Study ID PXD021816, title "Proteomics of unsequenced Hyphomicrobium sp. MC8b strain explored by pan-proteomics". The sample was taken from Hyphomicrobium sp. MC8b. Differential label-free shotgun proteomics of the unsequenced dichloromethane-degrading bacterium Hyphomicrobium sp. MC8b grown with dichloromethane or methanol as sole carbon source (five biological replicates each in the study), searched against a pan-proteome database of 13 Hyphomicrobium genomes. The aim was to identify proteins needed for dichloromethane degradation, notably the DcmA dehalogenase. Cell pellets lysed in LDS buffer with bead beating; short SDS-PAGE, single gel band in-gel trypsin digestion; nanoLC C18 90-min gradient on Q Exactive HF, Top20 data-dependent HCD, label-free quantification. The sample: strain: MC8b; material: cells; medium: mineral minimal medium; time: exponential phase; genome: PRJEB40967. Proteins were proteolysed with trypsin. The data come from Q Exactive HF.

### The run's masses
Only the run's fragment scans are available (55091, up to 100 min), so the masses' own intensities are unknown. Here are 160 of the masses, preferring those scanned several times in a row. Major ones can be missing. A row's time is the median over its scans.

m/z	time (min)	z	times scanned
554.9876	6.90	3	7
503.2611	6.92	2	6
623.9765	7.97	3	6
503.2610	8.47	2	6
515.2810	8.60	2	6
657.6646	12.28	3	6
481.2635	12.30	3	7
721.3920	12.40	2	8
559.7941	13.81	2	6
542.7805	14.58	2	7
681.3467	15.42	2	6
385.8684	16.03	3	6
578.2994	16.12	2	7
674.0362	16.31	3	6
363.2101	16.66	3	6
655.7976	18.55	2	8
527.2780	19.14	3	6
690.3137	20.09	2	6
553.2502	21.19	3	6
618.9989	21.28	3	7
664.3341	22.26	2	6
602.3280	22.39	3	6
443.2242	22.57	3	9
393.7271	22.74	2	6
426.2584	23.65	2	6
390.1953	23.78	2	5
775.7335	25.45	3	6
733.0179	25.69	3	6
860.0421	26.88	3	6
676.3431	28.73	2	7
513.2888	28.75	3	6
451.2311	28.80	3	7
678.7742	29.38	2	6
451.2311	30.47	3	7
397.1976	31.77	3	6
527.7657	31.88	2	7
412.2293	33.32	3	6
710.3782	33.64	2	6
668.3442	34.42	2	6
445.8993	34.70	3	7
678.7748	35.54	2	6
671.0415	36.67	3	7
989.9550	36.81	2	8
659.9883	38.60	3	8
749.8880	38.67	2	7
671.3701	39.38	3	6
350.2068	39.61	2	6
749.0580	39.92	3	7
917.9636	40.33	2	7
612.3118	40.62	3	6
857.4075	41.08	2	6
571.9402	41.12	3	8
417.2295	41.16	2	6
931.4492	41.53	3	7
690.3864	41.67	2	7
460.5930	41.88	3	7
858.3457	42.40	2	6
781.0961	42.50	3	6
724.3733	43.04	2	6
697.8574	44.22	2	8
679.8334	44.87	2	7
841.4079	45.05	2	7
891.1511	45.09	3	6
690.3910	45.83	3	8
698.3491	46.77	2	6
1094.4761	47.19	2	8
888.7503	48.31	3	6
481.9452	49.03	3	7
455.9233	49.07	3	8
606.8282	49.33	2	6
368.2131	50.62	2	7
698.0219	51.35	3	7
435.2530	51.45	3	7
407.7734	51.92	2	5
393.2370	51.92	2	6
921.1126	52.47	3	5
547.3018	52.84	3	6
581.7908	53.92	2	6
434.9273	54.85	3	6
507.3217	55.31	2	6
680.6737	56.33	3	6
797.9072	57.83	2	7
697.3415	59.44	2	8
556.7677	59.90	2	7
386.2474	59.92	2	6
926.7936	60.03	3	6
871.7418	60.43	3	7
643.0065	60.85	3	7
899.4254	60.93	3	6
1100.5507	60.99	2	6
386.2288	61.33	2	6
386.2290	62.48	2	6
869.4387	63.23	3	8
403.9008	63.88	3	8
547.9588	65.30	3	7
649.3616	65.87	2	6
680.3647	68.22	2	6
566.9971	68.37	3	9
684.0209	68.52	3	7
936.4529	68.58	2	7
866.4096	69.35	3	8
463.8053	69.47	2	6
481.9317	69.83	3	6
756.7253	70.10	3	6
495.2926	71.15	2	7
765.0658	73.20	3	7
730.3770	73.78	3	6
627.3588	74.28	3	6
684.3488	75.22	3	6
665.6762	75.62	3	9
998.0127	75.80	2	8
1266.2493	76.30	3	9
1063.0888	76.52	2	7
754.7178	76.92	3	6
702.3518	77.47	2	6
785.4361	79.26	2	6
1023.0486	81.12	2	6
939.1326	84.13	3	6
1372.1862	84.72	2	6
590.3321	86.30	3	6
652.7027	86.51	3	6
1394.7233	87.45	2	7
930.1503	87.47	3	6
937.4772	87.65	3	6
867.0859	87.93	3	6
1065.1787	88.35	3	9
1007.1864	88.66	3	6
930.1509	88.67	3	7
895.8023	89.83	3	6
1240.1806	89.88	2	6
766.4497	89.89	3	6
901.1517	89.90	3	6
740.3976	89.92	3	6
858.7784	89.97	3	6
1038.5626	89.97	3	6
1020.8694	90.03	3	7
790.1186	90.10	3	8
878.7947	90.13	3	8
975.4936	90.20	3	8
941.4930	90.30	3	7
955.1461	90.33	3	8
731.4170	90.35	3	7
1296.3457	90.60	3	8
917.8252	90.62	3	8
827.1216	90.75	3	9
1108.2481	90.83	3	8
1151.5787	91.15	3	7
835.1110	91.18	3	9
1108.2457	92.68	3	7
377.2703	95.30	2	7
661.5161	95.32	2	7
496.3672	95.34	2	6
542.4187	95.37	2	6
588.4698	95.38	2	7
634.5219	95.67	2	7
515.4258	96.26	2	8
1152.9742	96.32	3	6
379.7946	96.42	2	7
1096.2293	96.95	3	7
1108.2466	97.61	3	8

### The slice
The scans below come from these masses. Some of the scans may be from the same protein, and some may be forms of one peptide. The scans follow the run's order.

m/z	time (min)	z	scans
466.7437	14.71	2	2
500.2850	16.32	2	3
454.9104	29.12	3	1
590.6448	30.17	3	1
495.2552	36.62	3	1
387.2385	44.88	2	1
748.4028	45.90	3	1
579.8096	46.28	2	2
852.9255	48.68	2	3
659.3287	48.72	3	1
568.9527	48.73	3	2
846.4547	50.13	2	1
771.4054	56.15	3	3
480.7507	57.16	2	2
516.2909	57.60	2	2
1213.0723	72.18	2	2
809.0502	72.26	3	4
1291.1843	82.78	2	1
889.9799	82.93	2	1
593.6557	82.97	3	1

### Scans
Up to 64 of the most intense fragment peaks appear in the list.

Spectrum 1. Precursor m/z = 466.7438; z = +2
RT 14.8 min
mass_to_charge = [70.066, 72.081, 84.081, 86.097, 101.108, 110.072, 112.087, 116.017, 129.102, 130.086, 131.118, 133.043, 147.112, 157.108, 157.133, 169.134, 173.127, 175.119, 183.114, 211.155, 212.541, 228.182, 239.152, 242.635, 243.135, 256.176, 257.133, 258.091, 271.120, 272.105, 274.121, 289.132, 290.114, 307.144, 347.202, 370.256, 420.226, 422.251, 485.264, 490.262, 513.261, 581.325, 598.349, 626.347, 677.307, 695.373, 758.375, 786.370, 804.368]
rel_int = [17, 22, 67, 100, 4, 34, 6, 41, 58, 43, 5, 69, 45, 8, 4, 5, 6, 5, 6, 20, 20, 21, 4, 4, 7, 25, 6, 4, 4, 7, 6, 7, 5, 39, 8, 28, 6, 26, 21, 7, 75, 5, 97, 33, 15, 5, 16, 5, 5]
Match: RVPC(cam)LC(cam)K
Chance of being right: 0.95
Protein: Dihydroxy-acid dehydratase (ilvD, N0B089, Hyphomicrobium denitrificans)
Assignments: 70.066 [immonium P] | 72.081 [immonium V] | 84.081 [immonium K-NH3] | 86.097 [immonium L/I] | 101.108 [immonium K] | 112.087 [immonium R-NH3] | 129.102 [y1-H2O] | 130.086 [y1-NH3] | 133.043 [immonium C(cam)] | 147.112 [y1] | 228.182 [a2] | 239.152 [b2-NH3] | 256.176 [b2] | 257.133 [b4 2+] | 258.091 [int PC(cam)] | 274.121 [int C(cam)L] | 289.132 [y2-H2O] | 290.114 [y2-NH3] | 307.144 [y2] | 420.226 [y3] | 485.264 [a4] | 513.261 [b4] | 598.349 [a5] | 626.347 [b5] | 677.307 [y5] | 758.375 [a6] | 786.370 [b6]

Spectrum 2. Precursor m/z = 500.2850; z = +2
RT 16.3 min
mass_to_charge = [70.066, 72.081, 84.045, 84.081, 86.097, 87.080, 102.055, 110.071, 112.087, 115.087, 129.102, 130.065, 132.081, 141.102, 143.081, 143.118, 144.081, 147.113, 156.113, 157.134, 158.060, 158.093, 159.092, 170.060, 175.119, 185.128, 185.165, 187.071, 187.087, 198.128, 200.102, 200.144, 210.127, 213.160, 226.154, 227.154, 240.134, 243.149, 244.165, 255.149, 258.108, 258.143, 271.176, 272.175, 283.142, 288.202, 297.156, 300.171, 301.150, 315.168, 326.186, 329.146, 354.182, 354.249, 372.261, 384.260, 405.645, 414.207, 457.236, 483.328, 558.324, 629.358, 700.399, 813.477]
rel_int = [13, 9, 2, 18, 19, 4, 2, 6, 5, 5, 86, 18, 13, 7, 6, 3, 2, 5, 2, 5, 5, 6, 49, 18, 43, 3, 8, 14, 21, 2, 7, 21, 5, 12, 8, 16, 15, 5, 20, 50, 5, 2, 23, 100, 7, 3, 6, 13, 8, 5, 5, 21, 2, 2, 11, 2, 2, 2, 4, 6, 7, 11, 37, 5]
Match: WIAAGEKPK
Chance of being right: 0.99
Protein: Glutamate--cysteine ligase (SAMN04488557_2592, A0A1I7NLH9, Hyphomicrobium facile)
Assignments: 70.066 [immonium P] | 84.045 [immonium E-H2O] | 84.081 [immonium K-NH3] | 86.097 [immonium L/I] | 102.055 [immonium E] | 129.102 [y1-H2O] | 147.113 [y1] | 159.092 [immonium W] | 200.102 [int AAG] | 226.154 [y2-H2O] | 244.165 [y2] | 258.108 [int AGE] | 272.175 [a2] | 297.156 [int GEK-H2O] | 300.171 [b2] | 315.168 [int GEK] | 329.146 [int AAGE] | 354.249 [y3-H2O] | 372.261 [y3] | 558.324 [y5] | 629.358 [y6] | 700.399 [y7] | 813.477 [y8]

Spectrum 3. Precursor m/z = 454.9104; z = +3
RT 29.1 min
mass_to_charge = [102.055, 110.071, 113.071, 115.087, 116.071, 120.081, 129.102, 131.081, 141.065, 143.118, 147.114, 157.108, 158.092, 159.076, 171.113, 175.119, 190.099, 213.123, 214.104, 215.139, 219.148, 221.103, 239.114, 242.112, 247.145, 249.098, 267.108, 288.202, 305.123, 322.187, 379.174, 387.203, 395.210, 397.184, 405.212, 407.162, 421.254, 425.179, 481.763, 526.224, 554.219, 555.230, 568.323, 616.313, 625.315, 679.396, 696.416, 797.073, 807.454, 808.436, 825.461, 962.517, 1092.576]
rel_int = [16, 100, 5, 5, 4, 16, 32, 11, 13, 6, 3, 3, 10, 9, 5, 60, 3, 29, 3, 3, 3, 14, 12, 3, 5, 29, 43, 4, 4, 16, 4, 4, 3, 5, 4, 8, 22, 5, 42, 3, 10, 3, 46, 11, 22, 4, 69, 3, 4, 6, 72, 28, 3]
Match: IGTEHEKFVFR
Chance of being right: 0.99
Protein: Glutamate--cysteine ligase (SAMN04488557_2592, A0A1I7NLH9, Hyphomicrobium facile)
Assignments: 102.055 [immonium E] | 110.071 [immonium H] | 120.081 [immonium F] | 131.081 [int GT-CO] | 141.065 [int GT-H2O] | 143.118 [a2] | 157.108 [y1-H2O] | 158.092 [y1-NH3] | 159.076 [int GT] | 171.113 [b2] | 175.119 [y1] | 219.148 [int FV-CO] | 239.114 [int EH-CO] | 247.145 [int FV] | 249.098 [int EH-H2O] | 267.108 [int EH] | 322.187 [y2] | 387.203 [int EKF-H2O] | 405.212 [int EKF] | 421.254 [y3] | 425.179 [int GTEH] | 481.763 [y7 2+] | 568.323 [y4] | 616.313 [y10-H2O 2+] | 625.315 [y10 2+] | 679.396 [y5-NH3] | 696.416 [y5] | 807.454 [y6-H2O] | 808.436 [y6-NH3] | 825.461 [y6] | 962.517 [y7]

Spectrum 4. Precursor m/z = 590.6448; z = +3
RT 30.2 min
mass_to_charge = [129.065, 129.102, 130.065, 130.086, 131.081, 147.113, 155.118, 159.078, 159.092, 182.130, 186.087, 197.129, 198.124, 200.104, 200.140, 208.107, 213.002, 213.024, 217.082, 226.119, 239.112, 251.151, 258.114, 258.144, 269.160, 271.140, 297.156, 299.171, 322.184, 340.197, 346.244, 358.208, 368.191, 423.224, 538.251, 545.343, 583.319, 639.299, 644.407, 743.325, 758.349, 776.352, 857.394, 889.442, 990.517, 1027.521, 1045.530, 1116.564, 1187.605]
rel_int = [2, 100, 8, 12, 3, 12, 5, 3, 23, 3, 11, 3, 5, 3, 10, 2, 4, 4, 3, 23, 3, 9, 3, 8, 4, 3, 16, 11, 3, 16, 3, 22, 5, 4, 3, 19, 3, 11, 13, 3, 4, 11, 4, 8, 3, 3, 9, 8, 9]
Match: GTKAPQAAGVIHTDFEK
Chance of being right: 0.99
Protein: Ribosome-binding ATPase YchF (ychF, N0BFL8, Hyphomicrobium denitrificans)
Assignments: 129.102 [y1-H2O] | 130.086 [y1-NH3] | 131.081 [a2] | 147.113 [y1] | 159.078 [b2] | 200.104 [int AAG] | 258.144 [y2-H2O] | 269.160 [b3-H2O] | 271.140 [int QAA] | 297.156 [int APQ] | 299.171 [int AAGV] | 340.197 [b4-H2O] | 358.208 [b4] | 368.191 [int APQA] | 423.224 [y3] | 538.251 [y4] | 583.319 [b6] | 639.299 [y5] | 758.349 [y6-H2O] | 776.352 [y6] | 889.442 [y7] | 1027.521 [y9-H2O] | 1045.530 [y9] | 1116.564 [y10] | 1187.605 [y11]

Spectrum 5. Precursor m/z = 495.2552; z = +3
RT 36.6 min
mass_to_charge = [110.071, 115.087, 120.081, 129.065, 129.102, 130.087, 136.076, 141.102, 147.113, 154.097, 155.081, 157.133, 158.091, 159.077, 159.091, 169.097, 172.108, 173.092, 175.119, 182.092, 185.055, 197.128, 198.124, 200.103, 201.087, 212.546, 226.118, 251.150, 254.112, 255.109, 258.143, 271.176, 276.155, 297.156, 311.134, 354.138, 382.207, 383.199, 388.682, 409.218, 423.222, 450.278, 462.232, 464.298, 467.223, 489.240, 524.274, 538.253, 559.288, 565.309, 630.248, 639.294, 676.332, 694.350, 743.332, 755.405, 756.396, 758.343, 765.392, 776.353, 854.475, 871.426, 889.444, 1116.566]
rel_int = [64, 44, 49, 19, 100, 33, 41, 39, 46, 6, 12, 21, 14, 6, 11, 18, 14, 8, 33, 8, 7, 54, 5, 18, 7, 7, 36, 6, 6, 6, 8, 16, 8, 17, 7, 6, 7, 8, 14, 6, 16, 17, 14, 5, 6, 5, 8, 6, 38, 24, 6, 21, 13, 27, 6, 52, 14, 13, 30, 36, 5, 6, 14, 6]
Compared with scan 4, this peptide measures about 286.17 Da lighter. The peaks in common include scan 4's y1, y3, y4, y5, y6, y7 and y10. Shifted by that mass: that scan's b6 to 297.156 (b3 here).
Match: APQAAGVIHTDFEK
Chance of being right: 0.99
Protein: Ribosome-binding ATPase YchF (ychF, N0BFL8, Hyphomicrobium denitrificans)
Assignments: 110.071 [immonium H] | 120.081 [immonium F] | 129.102 [y1-H2O] | 130.087 [y1-NH3] | 141.102 [a2] | 147.113 [y1] | 169.097 [b2] | 200.103 [int AAG] | 258.143 [y2-H2O] | 276.155 [y2] | 297.156 [b3] | 354.138 [int HTD] | 388.682 [y6 2+] | 423.222 [y3] | 467.223 [int IHTD] | 538.253 [y4] | 639.294 [y5] | 758.343 [y6-H2O] | 776.353 [y6] | 871.426 [y7-H2O] | 889.444 [y7] | 1116.566 [y10]

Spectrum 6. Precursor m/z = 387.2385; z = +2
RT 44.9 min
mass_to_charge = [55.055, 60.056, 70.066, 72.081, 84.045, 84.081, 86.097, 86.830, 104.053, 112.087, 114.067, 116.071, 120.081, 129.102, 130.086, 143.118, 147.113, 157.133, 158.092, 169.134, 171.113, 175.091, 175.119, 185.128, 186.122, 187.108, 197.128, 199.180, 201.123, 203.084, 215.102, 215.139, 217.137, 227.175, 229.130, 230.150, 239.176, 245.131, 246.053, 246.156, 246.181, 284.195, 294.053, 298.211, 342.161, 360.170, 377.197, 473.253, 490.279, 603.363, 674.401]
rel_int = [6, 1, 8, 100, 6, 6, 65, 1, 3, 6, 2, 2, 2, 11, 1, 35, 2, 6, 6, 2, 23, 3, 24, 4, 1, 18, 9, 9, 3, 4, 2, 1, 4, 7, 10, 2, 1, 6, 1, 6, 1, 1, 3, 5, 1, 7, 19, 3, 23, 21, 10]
Match: LGIPFAR
Chance of being right: 0.45
Protein: Glycosyltransferase, GT2 family (SAMN04488557_4109, A0A1I7NWV8, Hyphomicrobium facile), if the peptide is right
Assignments: 70.066 [immonium P] | 86.097 [immonium L/I] | 112.087 [immonium R-NH3] | 120.081 [immonium F] | 143.118 [a2] | 158.092 [y1-NH3] | 171.113 [b2] | 175.119 [y1] | 229.130 [y2-NH3] | 246.156 [y2] | 284.195 [b3] | 473.253 [y4-NH3] | 490.279 [y4] | 603.363 [y5]

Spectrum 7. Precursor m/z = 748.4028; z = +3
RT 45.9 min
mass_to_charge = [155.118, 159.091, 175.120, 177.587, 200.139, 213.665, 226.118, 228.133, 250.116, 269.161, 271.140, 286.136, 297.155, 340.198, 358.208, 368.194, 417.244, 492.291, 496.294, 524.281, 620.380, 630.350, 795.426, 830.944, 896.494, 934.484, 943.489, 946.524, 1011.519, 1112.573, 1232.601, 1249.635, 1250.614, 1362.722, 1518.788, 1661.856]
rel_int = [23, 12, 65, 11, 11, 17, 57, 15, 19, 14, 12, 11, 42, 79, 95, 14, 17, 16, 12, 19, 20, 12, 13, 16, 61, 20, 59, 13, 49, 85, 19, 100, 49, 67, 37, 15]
Compared with scan 4, this peptide measures about 473.27 Da heavier. Recurring here: scan 4's b4. Moved by the same mass: scan 4's y1 to 620.380 (y5 here), y3 to 896.494 (y7 here), y4 to 1011.519 (y8 here), y5 to 1112.573 (y9 here), y6 to 1249.635 (y10 here).
Match: GTKAPQAAGVIHTDFEKGFIR
Chance of being right: 0.99
Protein: Ribosome-binding ATPase YchF (ychF, N0BFL8, Hyphomicrobium denitrificans)
Assignments: 175.120 [y1] | 200.139 [int KA] | 226.118 [int PQ] | 228.133 [b5 2+] | 269.161 [b3-H2O] | 271.140 [int QAA] | 297.155 [int APQ] | 340.198 [b4-H2O] | 358.208 [b4] | 368.194 [int APQA] | 492.291 [y4] | 524.281 [int PQAAGV] | 620.380 [y5] | 795.426 [y14 2+] | 830.944 [y15 2+] | 896.494 [y7] | 934.484 [y17-H2O 2+] | 943.489 [y17 2+] | 1011.519 [y8] | 1112.573 [y9] | 1232.601 [y10-NH3] | 1249.635 [y10] | 1362.722 [y11] | 1518.788 [y13]

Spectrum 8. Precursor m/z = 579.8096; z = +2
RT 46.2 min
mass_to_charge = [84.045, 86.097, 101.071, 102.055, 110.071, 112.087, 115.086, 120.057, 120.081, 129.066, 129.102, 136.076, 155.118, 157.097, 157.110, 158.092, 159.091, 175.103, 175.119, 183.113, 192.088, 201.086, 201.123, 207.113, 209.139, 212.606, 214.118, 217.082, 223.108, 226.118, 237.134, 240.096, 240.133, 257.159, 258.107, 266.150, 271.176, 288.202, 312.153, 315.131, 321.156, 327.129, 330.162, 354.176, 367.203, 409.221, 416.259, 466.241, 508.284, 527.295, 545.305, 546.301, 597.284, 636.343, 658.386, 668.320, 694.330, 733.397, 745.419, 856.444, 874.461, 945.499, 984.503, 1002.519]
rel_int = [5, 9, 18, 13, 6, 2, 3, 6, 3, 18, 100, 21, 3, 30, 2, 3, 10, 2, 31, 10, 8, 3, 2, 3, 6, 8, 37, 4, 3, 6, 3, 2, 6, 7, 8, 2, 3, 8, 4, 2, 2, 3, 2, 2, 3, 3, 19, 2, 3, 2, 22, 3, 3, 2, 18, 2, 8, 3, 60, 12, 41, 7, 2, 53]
Match: not identified

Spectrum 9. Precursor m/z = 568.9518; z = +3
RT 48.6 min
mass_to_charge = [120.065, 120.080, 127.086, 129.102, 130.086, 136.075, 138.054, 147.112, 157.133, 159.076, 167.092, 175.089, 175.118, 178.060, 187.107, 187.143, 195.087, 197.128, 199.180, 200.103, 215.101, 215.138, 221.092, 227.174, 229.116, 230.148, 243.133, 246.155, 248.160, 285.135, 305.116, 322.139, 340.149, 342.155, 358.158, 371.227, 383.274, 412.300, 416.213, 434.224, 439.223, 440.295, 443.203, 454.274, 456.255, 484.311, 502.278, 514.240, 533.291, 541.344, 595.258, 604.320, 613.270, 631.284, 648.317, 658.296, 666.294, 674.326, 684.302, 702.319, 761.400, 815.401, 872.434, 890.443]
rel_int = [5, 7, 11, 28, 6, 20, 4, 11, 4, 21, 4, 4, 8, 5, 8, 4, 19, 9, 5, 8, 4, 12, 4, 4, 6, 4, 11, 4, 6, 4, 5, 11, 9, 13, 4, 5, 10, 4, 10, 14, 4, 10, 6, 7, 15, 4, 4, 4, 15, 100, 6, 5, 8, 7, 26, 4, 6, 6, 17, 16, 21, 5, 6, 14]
Match: GHFTSTAIELDVEGTK
Chance of being right: 0.99
Assignments: 120.080 [immonium F] | 129.102 [y1-H2O] | 130.086 [y1-NH3] | 147.112 [y1] | 167.092 [a2] | 195.087 [b2] | 230.148 [y2-H2O] | 248.160 [y2] | 340.149 [int ELD-H2O] | 342.155 [b3] | 358.158 [int ELD] | 416.213 [y4-H2O] | 434.224 [y4] | 443.203 [b4] | 533.291 [y5] | 613.270 [b6-H2O] | 631.284 [b6] | 648.317 [y6] | 674.326 [a7] | 684.302 [b7-H2O] | 702.319 [b7] | 761.400 [y7] | 815.401 [b8] | 872.434 [y8-H2O] | 890.443 [y8]

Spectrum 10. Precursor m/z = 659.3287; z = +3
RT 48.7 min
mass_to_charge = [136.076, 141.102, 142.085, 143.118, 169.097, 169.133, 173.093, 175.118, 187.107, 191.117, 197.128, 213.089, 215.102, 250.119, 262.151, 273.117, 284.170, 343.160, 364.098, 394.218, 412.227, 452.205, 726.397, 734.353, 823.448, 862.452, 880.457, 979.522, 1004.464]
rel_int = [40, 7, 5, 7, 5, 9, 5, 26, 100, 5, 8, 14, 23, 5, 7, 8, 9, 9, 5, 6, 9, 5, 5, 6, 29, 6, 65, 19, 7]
Match: DVQFATGNYVGPSNIQHK as its M+1 isotope
Chance of being right: 0.90
Protein: Acetolactate synthase (HYPDE_33398, U3GML9, Hyphomicrobium denitrificans)
Assignments: 136.076 [immonium Y] | 173.093 [int AT] | 187.107 [a2] | 215.102 [b2] | 273.117 [int TGN] | 284.170 [y2] | 343.160 [b3] | 394.218 [y3-H2O] | 412.227 [y3] | 726.397 [y6] | 823.448 [y7] | 862.452 [y8-H2O] | 880.457 [y8] | 979.522 [y9]

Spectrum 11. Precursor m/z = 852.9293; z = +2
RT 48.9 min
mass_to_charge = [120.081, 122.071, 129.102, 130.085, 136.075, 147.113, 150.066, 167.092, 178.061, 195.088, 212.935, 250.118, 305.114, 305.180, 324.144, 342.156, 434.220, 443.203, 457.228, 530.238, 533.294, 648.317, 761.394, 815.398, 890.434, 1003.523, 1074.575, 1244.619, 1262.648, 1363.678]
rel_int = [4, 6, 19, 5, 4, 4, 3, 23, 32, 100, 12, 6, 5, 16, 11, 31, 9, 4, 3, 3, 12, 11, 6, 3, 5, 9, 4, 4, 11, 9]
The same neutral mass as scan 9, at another charge and at about the same time. Recurring here: scan 9's b4, b8, y1, y4, y5, y6, y7 and y8.
Match: GHFTSTAIELDVEGTK
Chance of being right: 0.99
Assignments: 120.081 [immonium F] | 129.102 [y1-H2O] | 130.085 [y1-NH3] | 147.113 [y1] | 167.092 [a2] | 195.088 [b2] | 305.180 [y3] | 324.144 [b3-H2O] | 342.156 [b3] | 434.220 [y4] | 443.203 [b4] | 457.228 [int ELDV] | 530.238 [b5] | 533.294 [y5] | 648.317 [y6] | 761.394 [y7] | 815.398 [b8] | 890.434 [y8] | 1003.523 [y9] | 1074.575 [y10] | 1244.619 [y12-H2O] | 1262.648 [y12] | 1363.678 [y13]

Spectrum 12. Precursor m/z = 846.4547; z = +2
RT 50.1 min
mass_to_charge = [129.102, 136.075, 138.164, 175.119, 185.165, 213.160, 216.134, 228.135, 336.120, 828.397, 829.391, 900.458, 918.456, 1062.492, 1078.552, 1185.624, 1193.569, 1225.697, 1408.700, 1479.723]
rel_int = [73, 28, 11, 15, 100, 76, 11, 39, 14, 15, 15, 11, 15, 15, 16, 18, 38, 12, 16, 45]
Match: unknown

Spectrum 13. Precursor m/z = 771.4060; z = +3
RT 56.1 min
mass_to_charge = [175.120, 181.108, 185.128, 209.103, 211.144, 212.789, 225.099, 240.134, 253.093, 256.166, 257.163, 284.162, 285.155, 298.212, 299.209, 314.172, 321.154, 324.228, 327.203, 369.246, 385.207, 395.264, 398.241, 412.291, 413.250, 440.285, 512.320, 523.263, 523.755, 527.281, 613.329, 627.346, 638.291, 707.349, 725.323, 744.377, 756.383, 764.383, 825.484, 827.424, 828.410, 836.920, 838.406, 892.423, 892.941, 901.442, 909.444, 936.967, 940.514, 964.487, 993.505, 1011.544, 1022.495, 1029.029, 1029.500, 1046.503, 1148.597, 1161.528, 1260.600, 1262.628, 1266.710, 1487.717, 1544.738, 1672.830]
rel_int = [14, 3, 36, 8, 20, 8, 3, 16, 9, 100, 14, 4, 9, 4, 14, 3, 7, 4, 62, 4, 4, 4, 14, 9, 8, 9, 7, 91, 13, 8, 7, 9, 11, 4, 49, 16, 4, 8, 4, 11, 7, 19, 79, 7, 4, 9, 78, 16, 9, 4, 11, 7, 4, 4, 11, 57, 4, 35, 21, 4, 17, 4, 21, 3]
Match: unknown

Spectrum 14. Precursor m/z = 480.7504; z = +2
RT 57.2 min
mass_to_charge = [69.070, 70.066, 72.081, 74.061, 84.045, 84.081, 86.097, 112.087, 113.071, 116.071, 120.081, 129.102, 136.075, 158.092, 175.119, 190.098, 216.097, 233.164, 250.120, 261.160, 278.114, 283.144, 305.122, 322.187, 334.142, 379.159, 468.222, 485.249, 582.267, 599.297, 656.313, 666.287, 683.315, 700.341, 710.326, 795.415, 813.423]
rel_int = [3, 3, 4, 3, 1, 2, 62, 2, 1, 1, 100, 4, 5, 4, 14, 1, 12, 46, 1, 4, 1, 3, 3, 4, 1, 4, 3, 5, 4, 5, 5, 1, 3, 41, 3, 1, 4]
Match: FITNYFR
Chance of being right: 0.99
Assignments: 74.061 [immonium T] | 86.097 [immonium L/I] | 112.087 [immonium R-NH3] | 120.081 [immonium F] | 136.075 [immonium Y] | 158.092 [y1-NH3] | 175.119 [y1] | 216.097 [int TN] | 233.164 [a2] | 250.120 [int NY-CO] | 261.160 [b2] | 278.114 [int NY] | 322.187 [y2] | 379.159 [int TNY] | 468.222 [y3-NH3] | 485.249 [y3] | 582.267 [y4-NH3] | 599.297 [y4] | 683.315 [y5-NH3] | 700.341 [y5] | 795.415 [y6-H2O] | 813.423 [y6]

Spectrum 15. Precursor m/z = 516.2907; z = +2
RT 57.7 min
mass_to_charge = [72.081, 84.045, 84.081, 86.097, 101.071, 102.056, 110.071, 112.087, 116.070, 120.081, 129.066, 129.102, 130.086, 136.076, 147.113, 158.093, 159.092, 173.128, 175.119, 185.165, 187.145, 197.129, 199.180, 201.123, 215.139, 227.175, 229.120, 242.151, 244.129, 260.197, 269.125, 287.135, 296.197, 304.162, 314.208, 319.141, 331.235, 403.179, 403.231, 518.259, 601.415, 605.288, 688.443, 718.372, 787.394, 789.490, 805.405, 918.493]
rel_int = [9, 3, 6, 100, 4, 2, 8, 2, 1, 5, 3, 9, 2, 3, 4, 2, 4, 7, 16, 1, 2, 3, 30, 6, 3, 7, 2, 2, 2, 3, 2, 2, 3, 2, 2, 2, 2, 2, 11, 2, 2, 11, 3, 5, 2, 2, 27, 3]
Match: LLSLTEAER
Chance of being right: 0.99
Assignments: 84.045 [immonium E-H2O] | 86.097 [immonium L/I] | 102.056 [immonium E] | 112.087 [immonium R-NH3] | 158.093 [y1-NH3] | 173.128 [int LS-CO] | 175.119 [y1] | 187.145 [int LT-CO] | 197.129 [int LT-H2O] | 199.180 [a2] | 201.123 [int LS] | 215.139 [int LT] | 227.175 [b2] | 287.135 [y2-NH3] | 296.197 [b3-H2O] | 304.162 [y2] | 314.208 [b3] | 605.288 [y5] | 718.372 [y6] | 787.394 [y7-H2O] | 805.405 [y7] | 918.493 [y8]

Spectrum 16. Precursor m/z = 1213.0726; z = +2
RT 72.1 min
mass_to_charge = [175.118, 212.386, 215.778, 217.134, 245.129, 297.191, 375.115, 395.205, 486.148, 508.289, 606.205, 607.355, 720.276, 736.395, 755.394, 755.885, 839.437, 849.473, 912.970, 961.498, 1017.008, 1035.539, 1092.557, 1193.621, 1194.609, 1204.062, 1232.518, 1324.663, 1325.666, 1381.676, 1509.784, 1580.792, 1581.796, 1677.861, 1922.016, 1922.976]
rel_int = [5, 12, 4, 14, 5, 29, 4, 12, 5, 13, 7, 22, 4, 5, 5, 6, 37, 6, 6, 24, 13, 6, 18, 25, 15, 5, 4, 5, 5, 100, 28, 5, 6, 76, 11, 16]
Match: GSDKDPFPAEGMTGGEIEVLGYR
Chance of being right: 0.98
Assignments: 175.118 [y1] | 217.134 [int PF-CO] | 245.129 [int PF] | 395.205 [y3] | 508.289 [y4] | 607.355 [y5] | 736.395 [y6] | 849.473 [y7] | 961.498 [y8-NH3] | 1035.539 [y9] | 1092.557 [y10] | 1193.621 [y11] | 1204.062 [precursor-H2O 2+] | 1232.518 [b12] | 1324.663 [y12] | 1325.666 [y12 isotope] | 1381.676 [y13]

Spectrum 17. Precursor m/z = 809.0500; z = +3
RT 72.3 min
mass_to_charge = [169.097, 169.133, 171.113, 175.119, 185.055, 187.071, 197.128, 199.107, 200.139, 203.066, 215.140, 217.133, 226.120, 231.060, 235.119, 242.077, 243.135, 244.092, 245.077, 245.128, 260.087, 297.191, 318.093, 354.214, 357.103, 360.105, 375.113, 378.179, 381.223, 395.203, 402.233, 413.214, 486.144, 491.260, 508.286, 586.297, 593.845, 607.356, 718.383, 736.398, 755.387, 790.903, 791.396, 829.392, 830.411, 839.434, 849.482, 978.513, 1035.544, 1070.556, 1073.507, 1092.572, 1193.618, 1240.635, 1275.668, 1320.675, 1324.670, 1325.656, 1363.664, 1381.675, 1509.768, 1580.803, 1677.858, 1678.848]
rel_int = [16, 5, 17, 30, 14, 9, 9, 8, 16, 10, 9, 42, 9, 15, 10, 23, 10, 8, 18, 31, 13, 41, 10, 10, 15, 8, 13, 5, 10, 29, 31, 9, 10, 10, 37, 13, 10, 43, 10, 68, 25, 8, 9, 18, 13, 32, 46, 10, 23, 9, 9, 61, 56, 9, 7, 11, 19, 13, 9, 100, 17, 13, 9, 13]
Same neutral mass as scan 16, at another charge and at about the same time. The peaks in common include scan 16's y4, y5, y6, y7, y9, y10, y11 and y13.
Match: GSDKDPFPAEGMTGGEIEVLGYR
Chance of being right: 0.98
Assignments: 169.097 [int PA] | 171.113 [int LG] | 175.119 [y1] | 185.055 [int SD-H2O] | 187.071 [int EG] | 203.066 [int SD] | 215.140 [int EI-CO] | 217.133 [int PF-CO] | 242.077 [b3-H2O] | 243.135 [int EI] | 244.092 [int GGE] | 245.128 [int PF] | 260.087 [b3] | 378.179 [y3-NH3] | 395.203 [y3] | 413.214 [int PFPA] | 491.260 [y4-NH3] | 508.286 [y4] | 607.356 [y5] | 718.383 [y6-H2O] | 736.398 [y6] | 849.482 [y7] | 1035.544 [y9] | 1092.572 [y10] | 1193.618 [y11] | 1363.664 [y13-H2O] | 1381.675 [y13]

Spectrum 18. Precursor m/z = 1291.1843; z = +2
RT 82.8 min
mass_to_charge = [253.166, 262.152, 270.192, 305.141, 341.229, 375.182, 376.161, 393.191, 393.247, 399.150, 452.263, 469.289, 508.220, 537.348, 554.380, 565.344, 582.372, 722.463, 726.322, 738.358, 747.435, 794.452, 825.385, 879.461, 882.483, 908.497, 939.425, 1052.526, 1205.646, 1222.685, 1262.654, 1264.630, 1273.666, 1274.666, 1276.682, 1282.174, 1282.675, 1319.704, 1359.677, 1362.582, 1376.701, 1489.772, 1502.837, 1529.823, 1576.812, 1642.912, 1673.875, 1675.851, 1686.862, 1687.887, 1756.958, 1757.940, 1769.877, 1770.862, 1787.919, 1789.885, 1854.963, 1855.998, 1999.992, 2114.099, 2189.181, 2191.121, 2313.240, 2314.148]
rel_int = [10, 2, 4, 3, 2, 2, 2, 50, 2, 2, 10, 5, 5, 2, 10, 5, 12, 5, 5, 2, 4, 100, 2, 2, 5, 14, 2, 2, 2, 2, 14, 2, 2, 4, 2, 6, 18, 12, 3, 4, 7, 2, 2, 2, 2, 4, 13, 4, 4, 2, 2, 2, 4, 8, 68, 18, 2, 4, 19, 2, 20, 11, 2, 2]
Match: no peptide assigned

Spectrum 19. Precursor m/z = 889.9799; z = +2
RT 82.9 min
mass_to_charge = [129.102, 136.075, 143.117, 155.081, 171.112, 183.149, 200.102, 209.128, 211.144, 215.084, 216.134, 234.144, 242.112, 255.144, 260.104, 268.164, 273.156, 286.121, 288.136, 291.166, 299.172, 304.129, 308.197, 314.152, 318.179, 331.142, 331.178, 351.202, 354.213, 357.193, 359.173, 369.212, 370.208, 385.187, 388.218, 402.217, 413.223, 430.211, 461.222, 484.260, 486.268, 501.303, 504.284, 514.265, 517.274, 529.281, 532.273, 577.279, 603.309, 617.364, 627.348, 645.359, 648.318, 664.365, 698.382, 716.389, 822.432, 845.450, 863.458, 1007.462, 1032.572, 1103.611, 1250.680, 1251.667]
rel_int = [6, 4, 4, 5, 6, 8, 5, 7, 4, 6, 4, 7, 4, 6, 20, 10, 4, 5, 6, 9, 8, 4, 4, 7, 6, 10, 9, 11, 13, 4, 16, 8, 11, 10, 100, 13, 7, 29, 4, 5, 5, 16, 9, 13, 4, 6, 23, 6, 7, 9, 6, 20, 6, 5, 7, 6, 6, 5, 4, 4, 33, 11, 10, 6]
Match: AGMVAVFAPLGTYIPGSK
Chance of being right: 0.99
Protein: Phenylalanine--tRNA ligase beta subunit (pheT, N0AZK7, Hyphomicrobium denitrificans)
Assignments: 129.102 [y1-H2O] | 136.075 [immonium Y] | 143.117 [int VA-CO] | 155.081 [int PG] | 171.112 [int VA] | 183.149 [int PL-CO] | 211.144 [int PL] | 216.134 [y2-H2O] | 234.144 [y2] | 242.112 [int PGS] | 260.104 [b3] | 268.164 [int PLG] | 273.156 [y3-H2O] | 288.136 [int GMV] | 291.166 [y3] | 318.179 [int AVF] | 331.178 [a4] | 359.173 [b4] | 369.212 [int PLGT] | 370.208 [y4-H2O] | 388.218 [y4] | 402.217 [a5] | 430.211 [b5] | 501.303 [y5] | 529.281 [b6] | 532.273 [int PLGTY] | 645.359 [int PLGTYI] | 664.365 [y6] | 822.432 [y8] | 845.450 [y17-H2O 2+] | 1032.572 [y10] | 1103.611 [y11] | 1250.680 [y12]

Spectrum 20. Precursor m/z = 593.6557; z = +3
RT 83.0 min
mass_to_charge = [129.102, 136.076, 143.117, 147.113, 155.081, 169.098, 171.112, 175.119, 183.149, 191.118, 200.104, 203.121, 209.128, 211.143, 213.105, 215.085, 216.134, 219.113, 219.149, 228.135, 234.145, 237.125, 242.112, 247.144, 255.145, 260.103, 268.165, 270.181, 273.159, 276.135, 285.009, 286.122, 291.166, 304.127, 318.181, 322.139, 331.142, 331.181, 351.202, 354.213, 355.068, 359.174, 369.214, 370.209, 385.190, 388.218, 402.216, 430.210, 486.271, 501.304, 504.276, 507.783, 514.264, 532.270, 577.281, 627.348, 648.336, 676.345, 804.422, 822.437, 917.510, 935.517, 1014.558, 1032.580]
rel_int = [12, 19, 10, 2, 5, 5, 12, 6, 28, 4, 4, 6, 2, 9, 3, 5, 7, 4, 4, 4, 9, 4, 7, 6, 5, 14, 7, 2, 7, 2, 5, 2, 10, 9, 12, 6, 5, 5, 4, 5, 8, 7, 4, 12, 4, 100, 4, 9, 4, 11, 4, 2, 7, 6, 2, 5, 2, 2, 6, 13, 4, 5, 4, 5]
Same neutral mass as scan 19, in a different charge state and at about the same time. The peaks in common include that scan's b4, b5, y2, y3, y4, y5, y8 and y10.
Match: AGMVAVFAPLGTYIPGSK
Chance of being right: 0.99
Protein: Phenylalanine--tRNA ligase beta subunit (pheT, N0AZK7, Hyphomicrobium denitrificans)
Assignments: 129.102 [y1-H2O] | 136.076 [immonium Y] | 143.117 [int VA-CO] | 147.113 [y1] | 155.081 [int PG] | 169.098 [int AP] | 171.112 [int VA] | 183.149 [int PL-CO] | 191.118 [int FA-CO] | 211.143 [int PL] | 216.134 [y2-H2O] | 219.113 [int FA] | 219.149 [int VF-CO] | 234.145 [y2] | 242.112 [int PGS] | 247.144 [int VF] | 260.103 [b3] | 268.165 [int PLG] | 270.181 [int VAV] | 273.159 [y3-H2O] | 291.166 [y3] | 304.127 [int GTY-H2O] | 318.181 [int AVF] | 322.139 [int GTY] | 331.181 [a4] | 359.174 [b4] | 369.214 [int PLGT] | 370.209 [y4-H2O] | 388.218 [y4] | 402.216 [a5] | 430.210 [b5] | 501.304 [y5] | 507.783 [y10-H2O 2+] | 676.345 [b7] | 804.422 [y8-H2O] | 822.437 [y8] | 917.510 [y9-H2O] | 935.517 [y9] | 1032.580 [y10]

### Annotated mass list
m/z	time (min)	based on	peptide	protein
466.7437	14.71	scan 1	RVPC(cam)LC(cam)K	ilvD
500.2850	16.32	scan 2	WIAAGEKPK	Glutamate--cysteine ligase (A0A1I7NLH9)
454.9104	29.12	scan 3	IGTEHEKFVFR	Glutamate--cysteine ligase (A0A1I7NLH9)
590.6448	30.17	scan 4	GTKAPQAAGVIHTDFEK	ychF
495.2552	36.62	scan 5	APQAAGVIHTDFEK	ychF
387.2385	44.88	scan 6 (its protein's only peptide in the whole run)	LGIPFAR (only a guess)	Glycosyltransferase, GT2 family (A0A1I7NWV8), if the peptide is right (rests on one peptide)
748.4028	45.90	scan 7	GTKAPQAAGVIHTDFEKGFIR	ychF
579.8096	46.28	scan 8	not assigned	-
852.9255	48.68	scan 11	GHFTSTAIELDVEGTK	-
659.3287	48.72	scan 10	DVQFATGNYVGPSNIQHK as its M+1 isotope	Acetolactate synthase (U3GML9)
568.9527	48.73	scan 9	GHFTSTAIELDVEGTK	-
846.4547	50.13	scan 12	not assigned	-
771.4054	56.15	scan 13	not assigned	-
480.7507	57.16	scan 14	FITNYFR	-
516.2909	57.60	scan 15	LLSLTEAER	-
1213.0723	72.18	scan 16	GSDKDPFPAEGMTGGEIEVLGYR	-
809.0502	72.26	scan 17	GSDKDPFPAEGMTGGEIEVLGYR	-
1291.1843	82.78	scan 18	not assigned	-
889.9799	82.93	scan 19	AGMVAVFAPLGTYIPGSK	pheT
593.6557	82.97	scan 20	AGMVAVFAPLGTYIPGSK	pheT

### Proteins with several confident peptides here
- Scans 2 and 3: 2 peptides of Glutamate--cysteine ligase (SAMN04488557_2592, A0A1I7NLH9, Hyphomicrobium facile). These scans cover residues 22-30 and 35-45 of its 460 residues.
- Scans 4, 5 and 7: 3 peptides of Ribosome-binding ATPase YchF (ychF, N0BFL8, Hyphomicrobium denitrificans). These scans cover residues 300-320 of its 365 residues.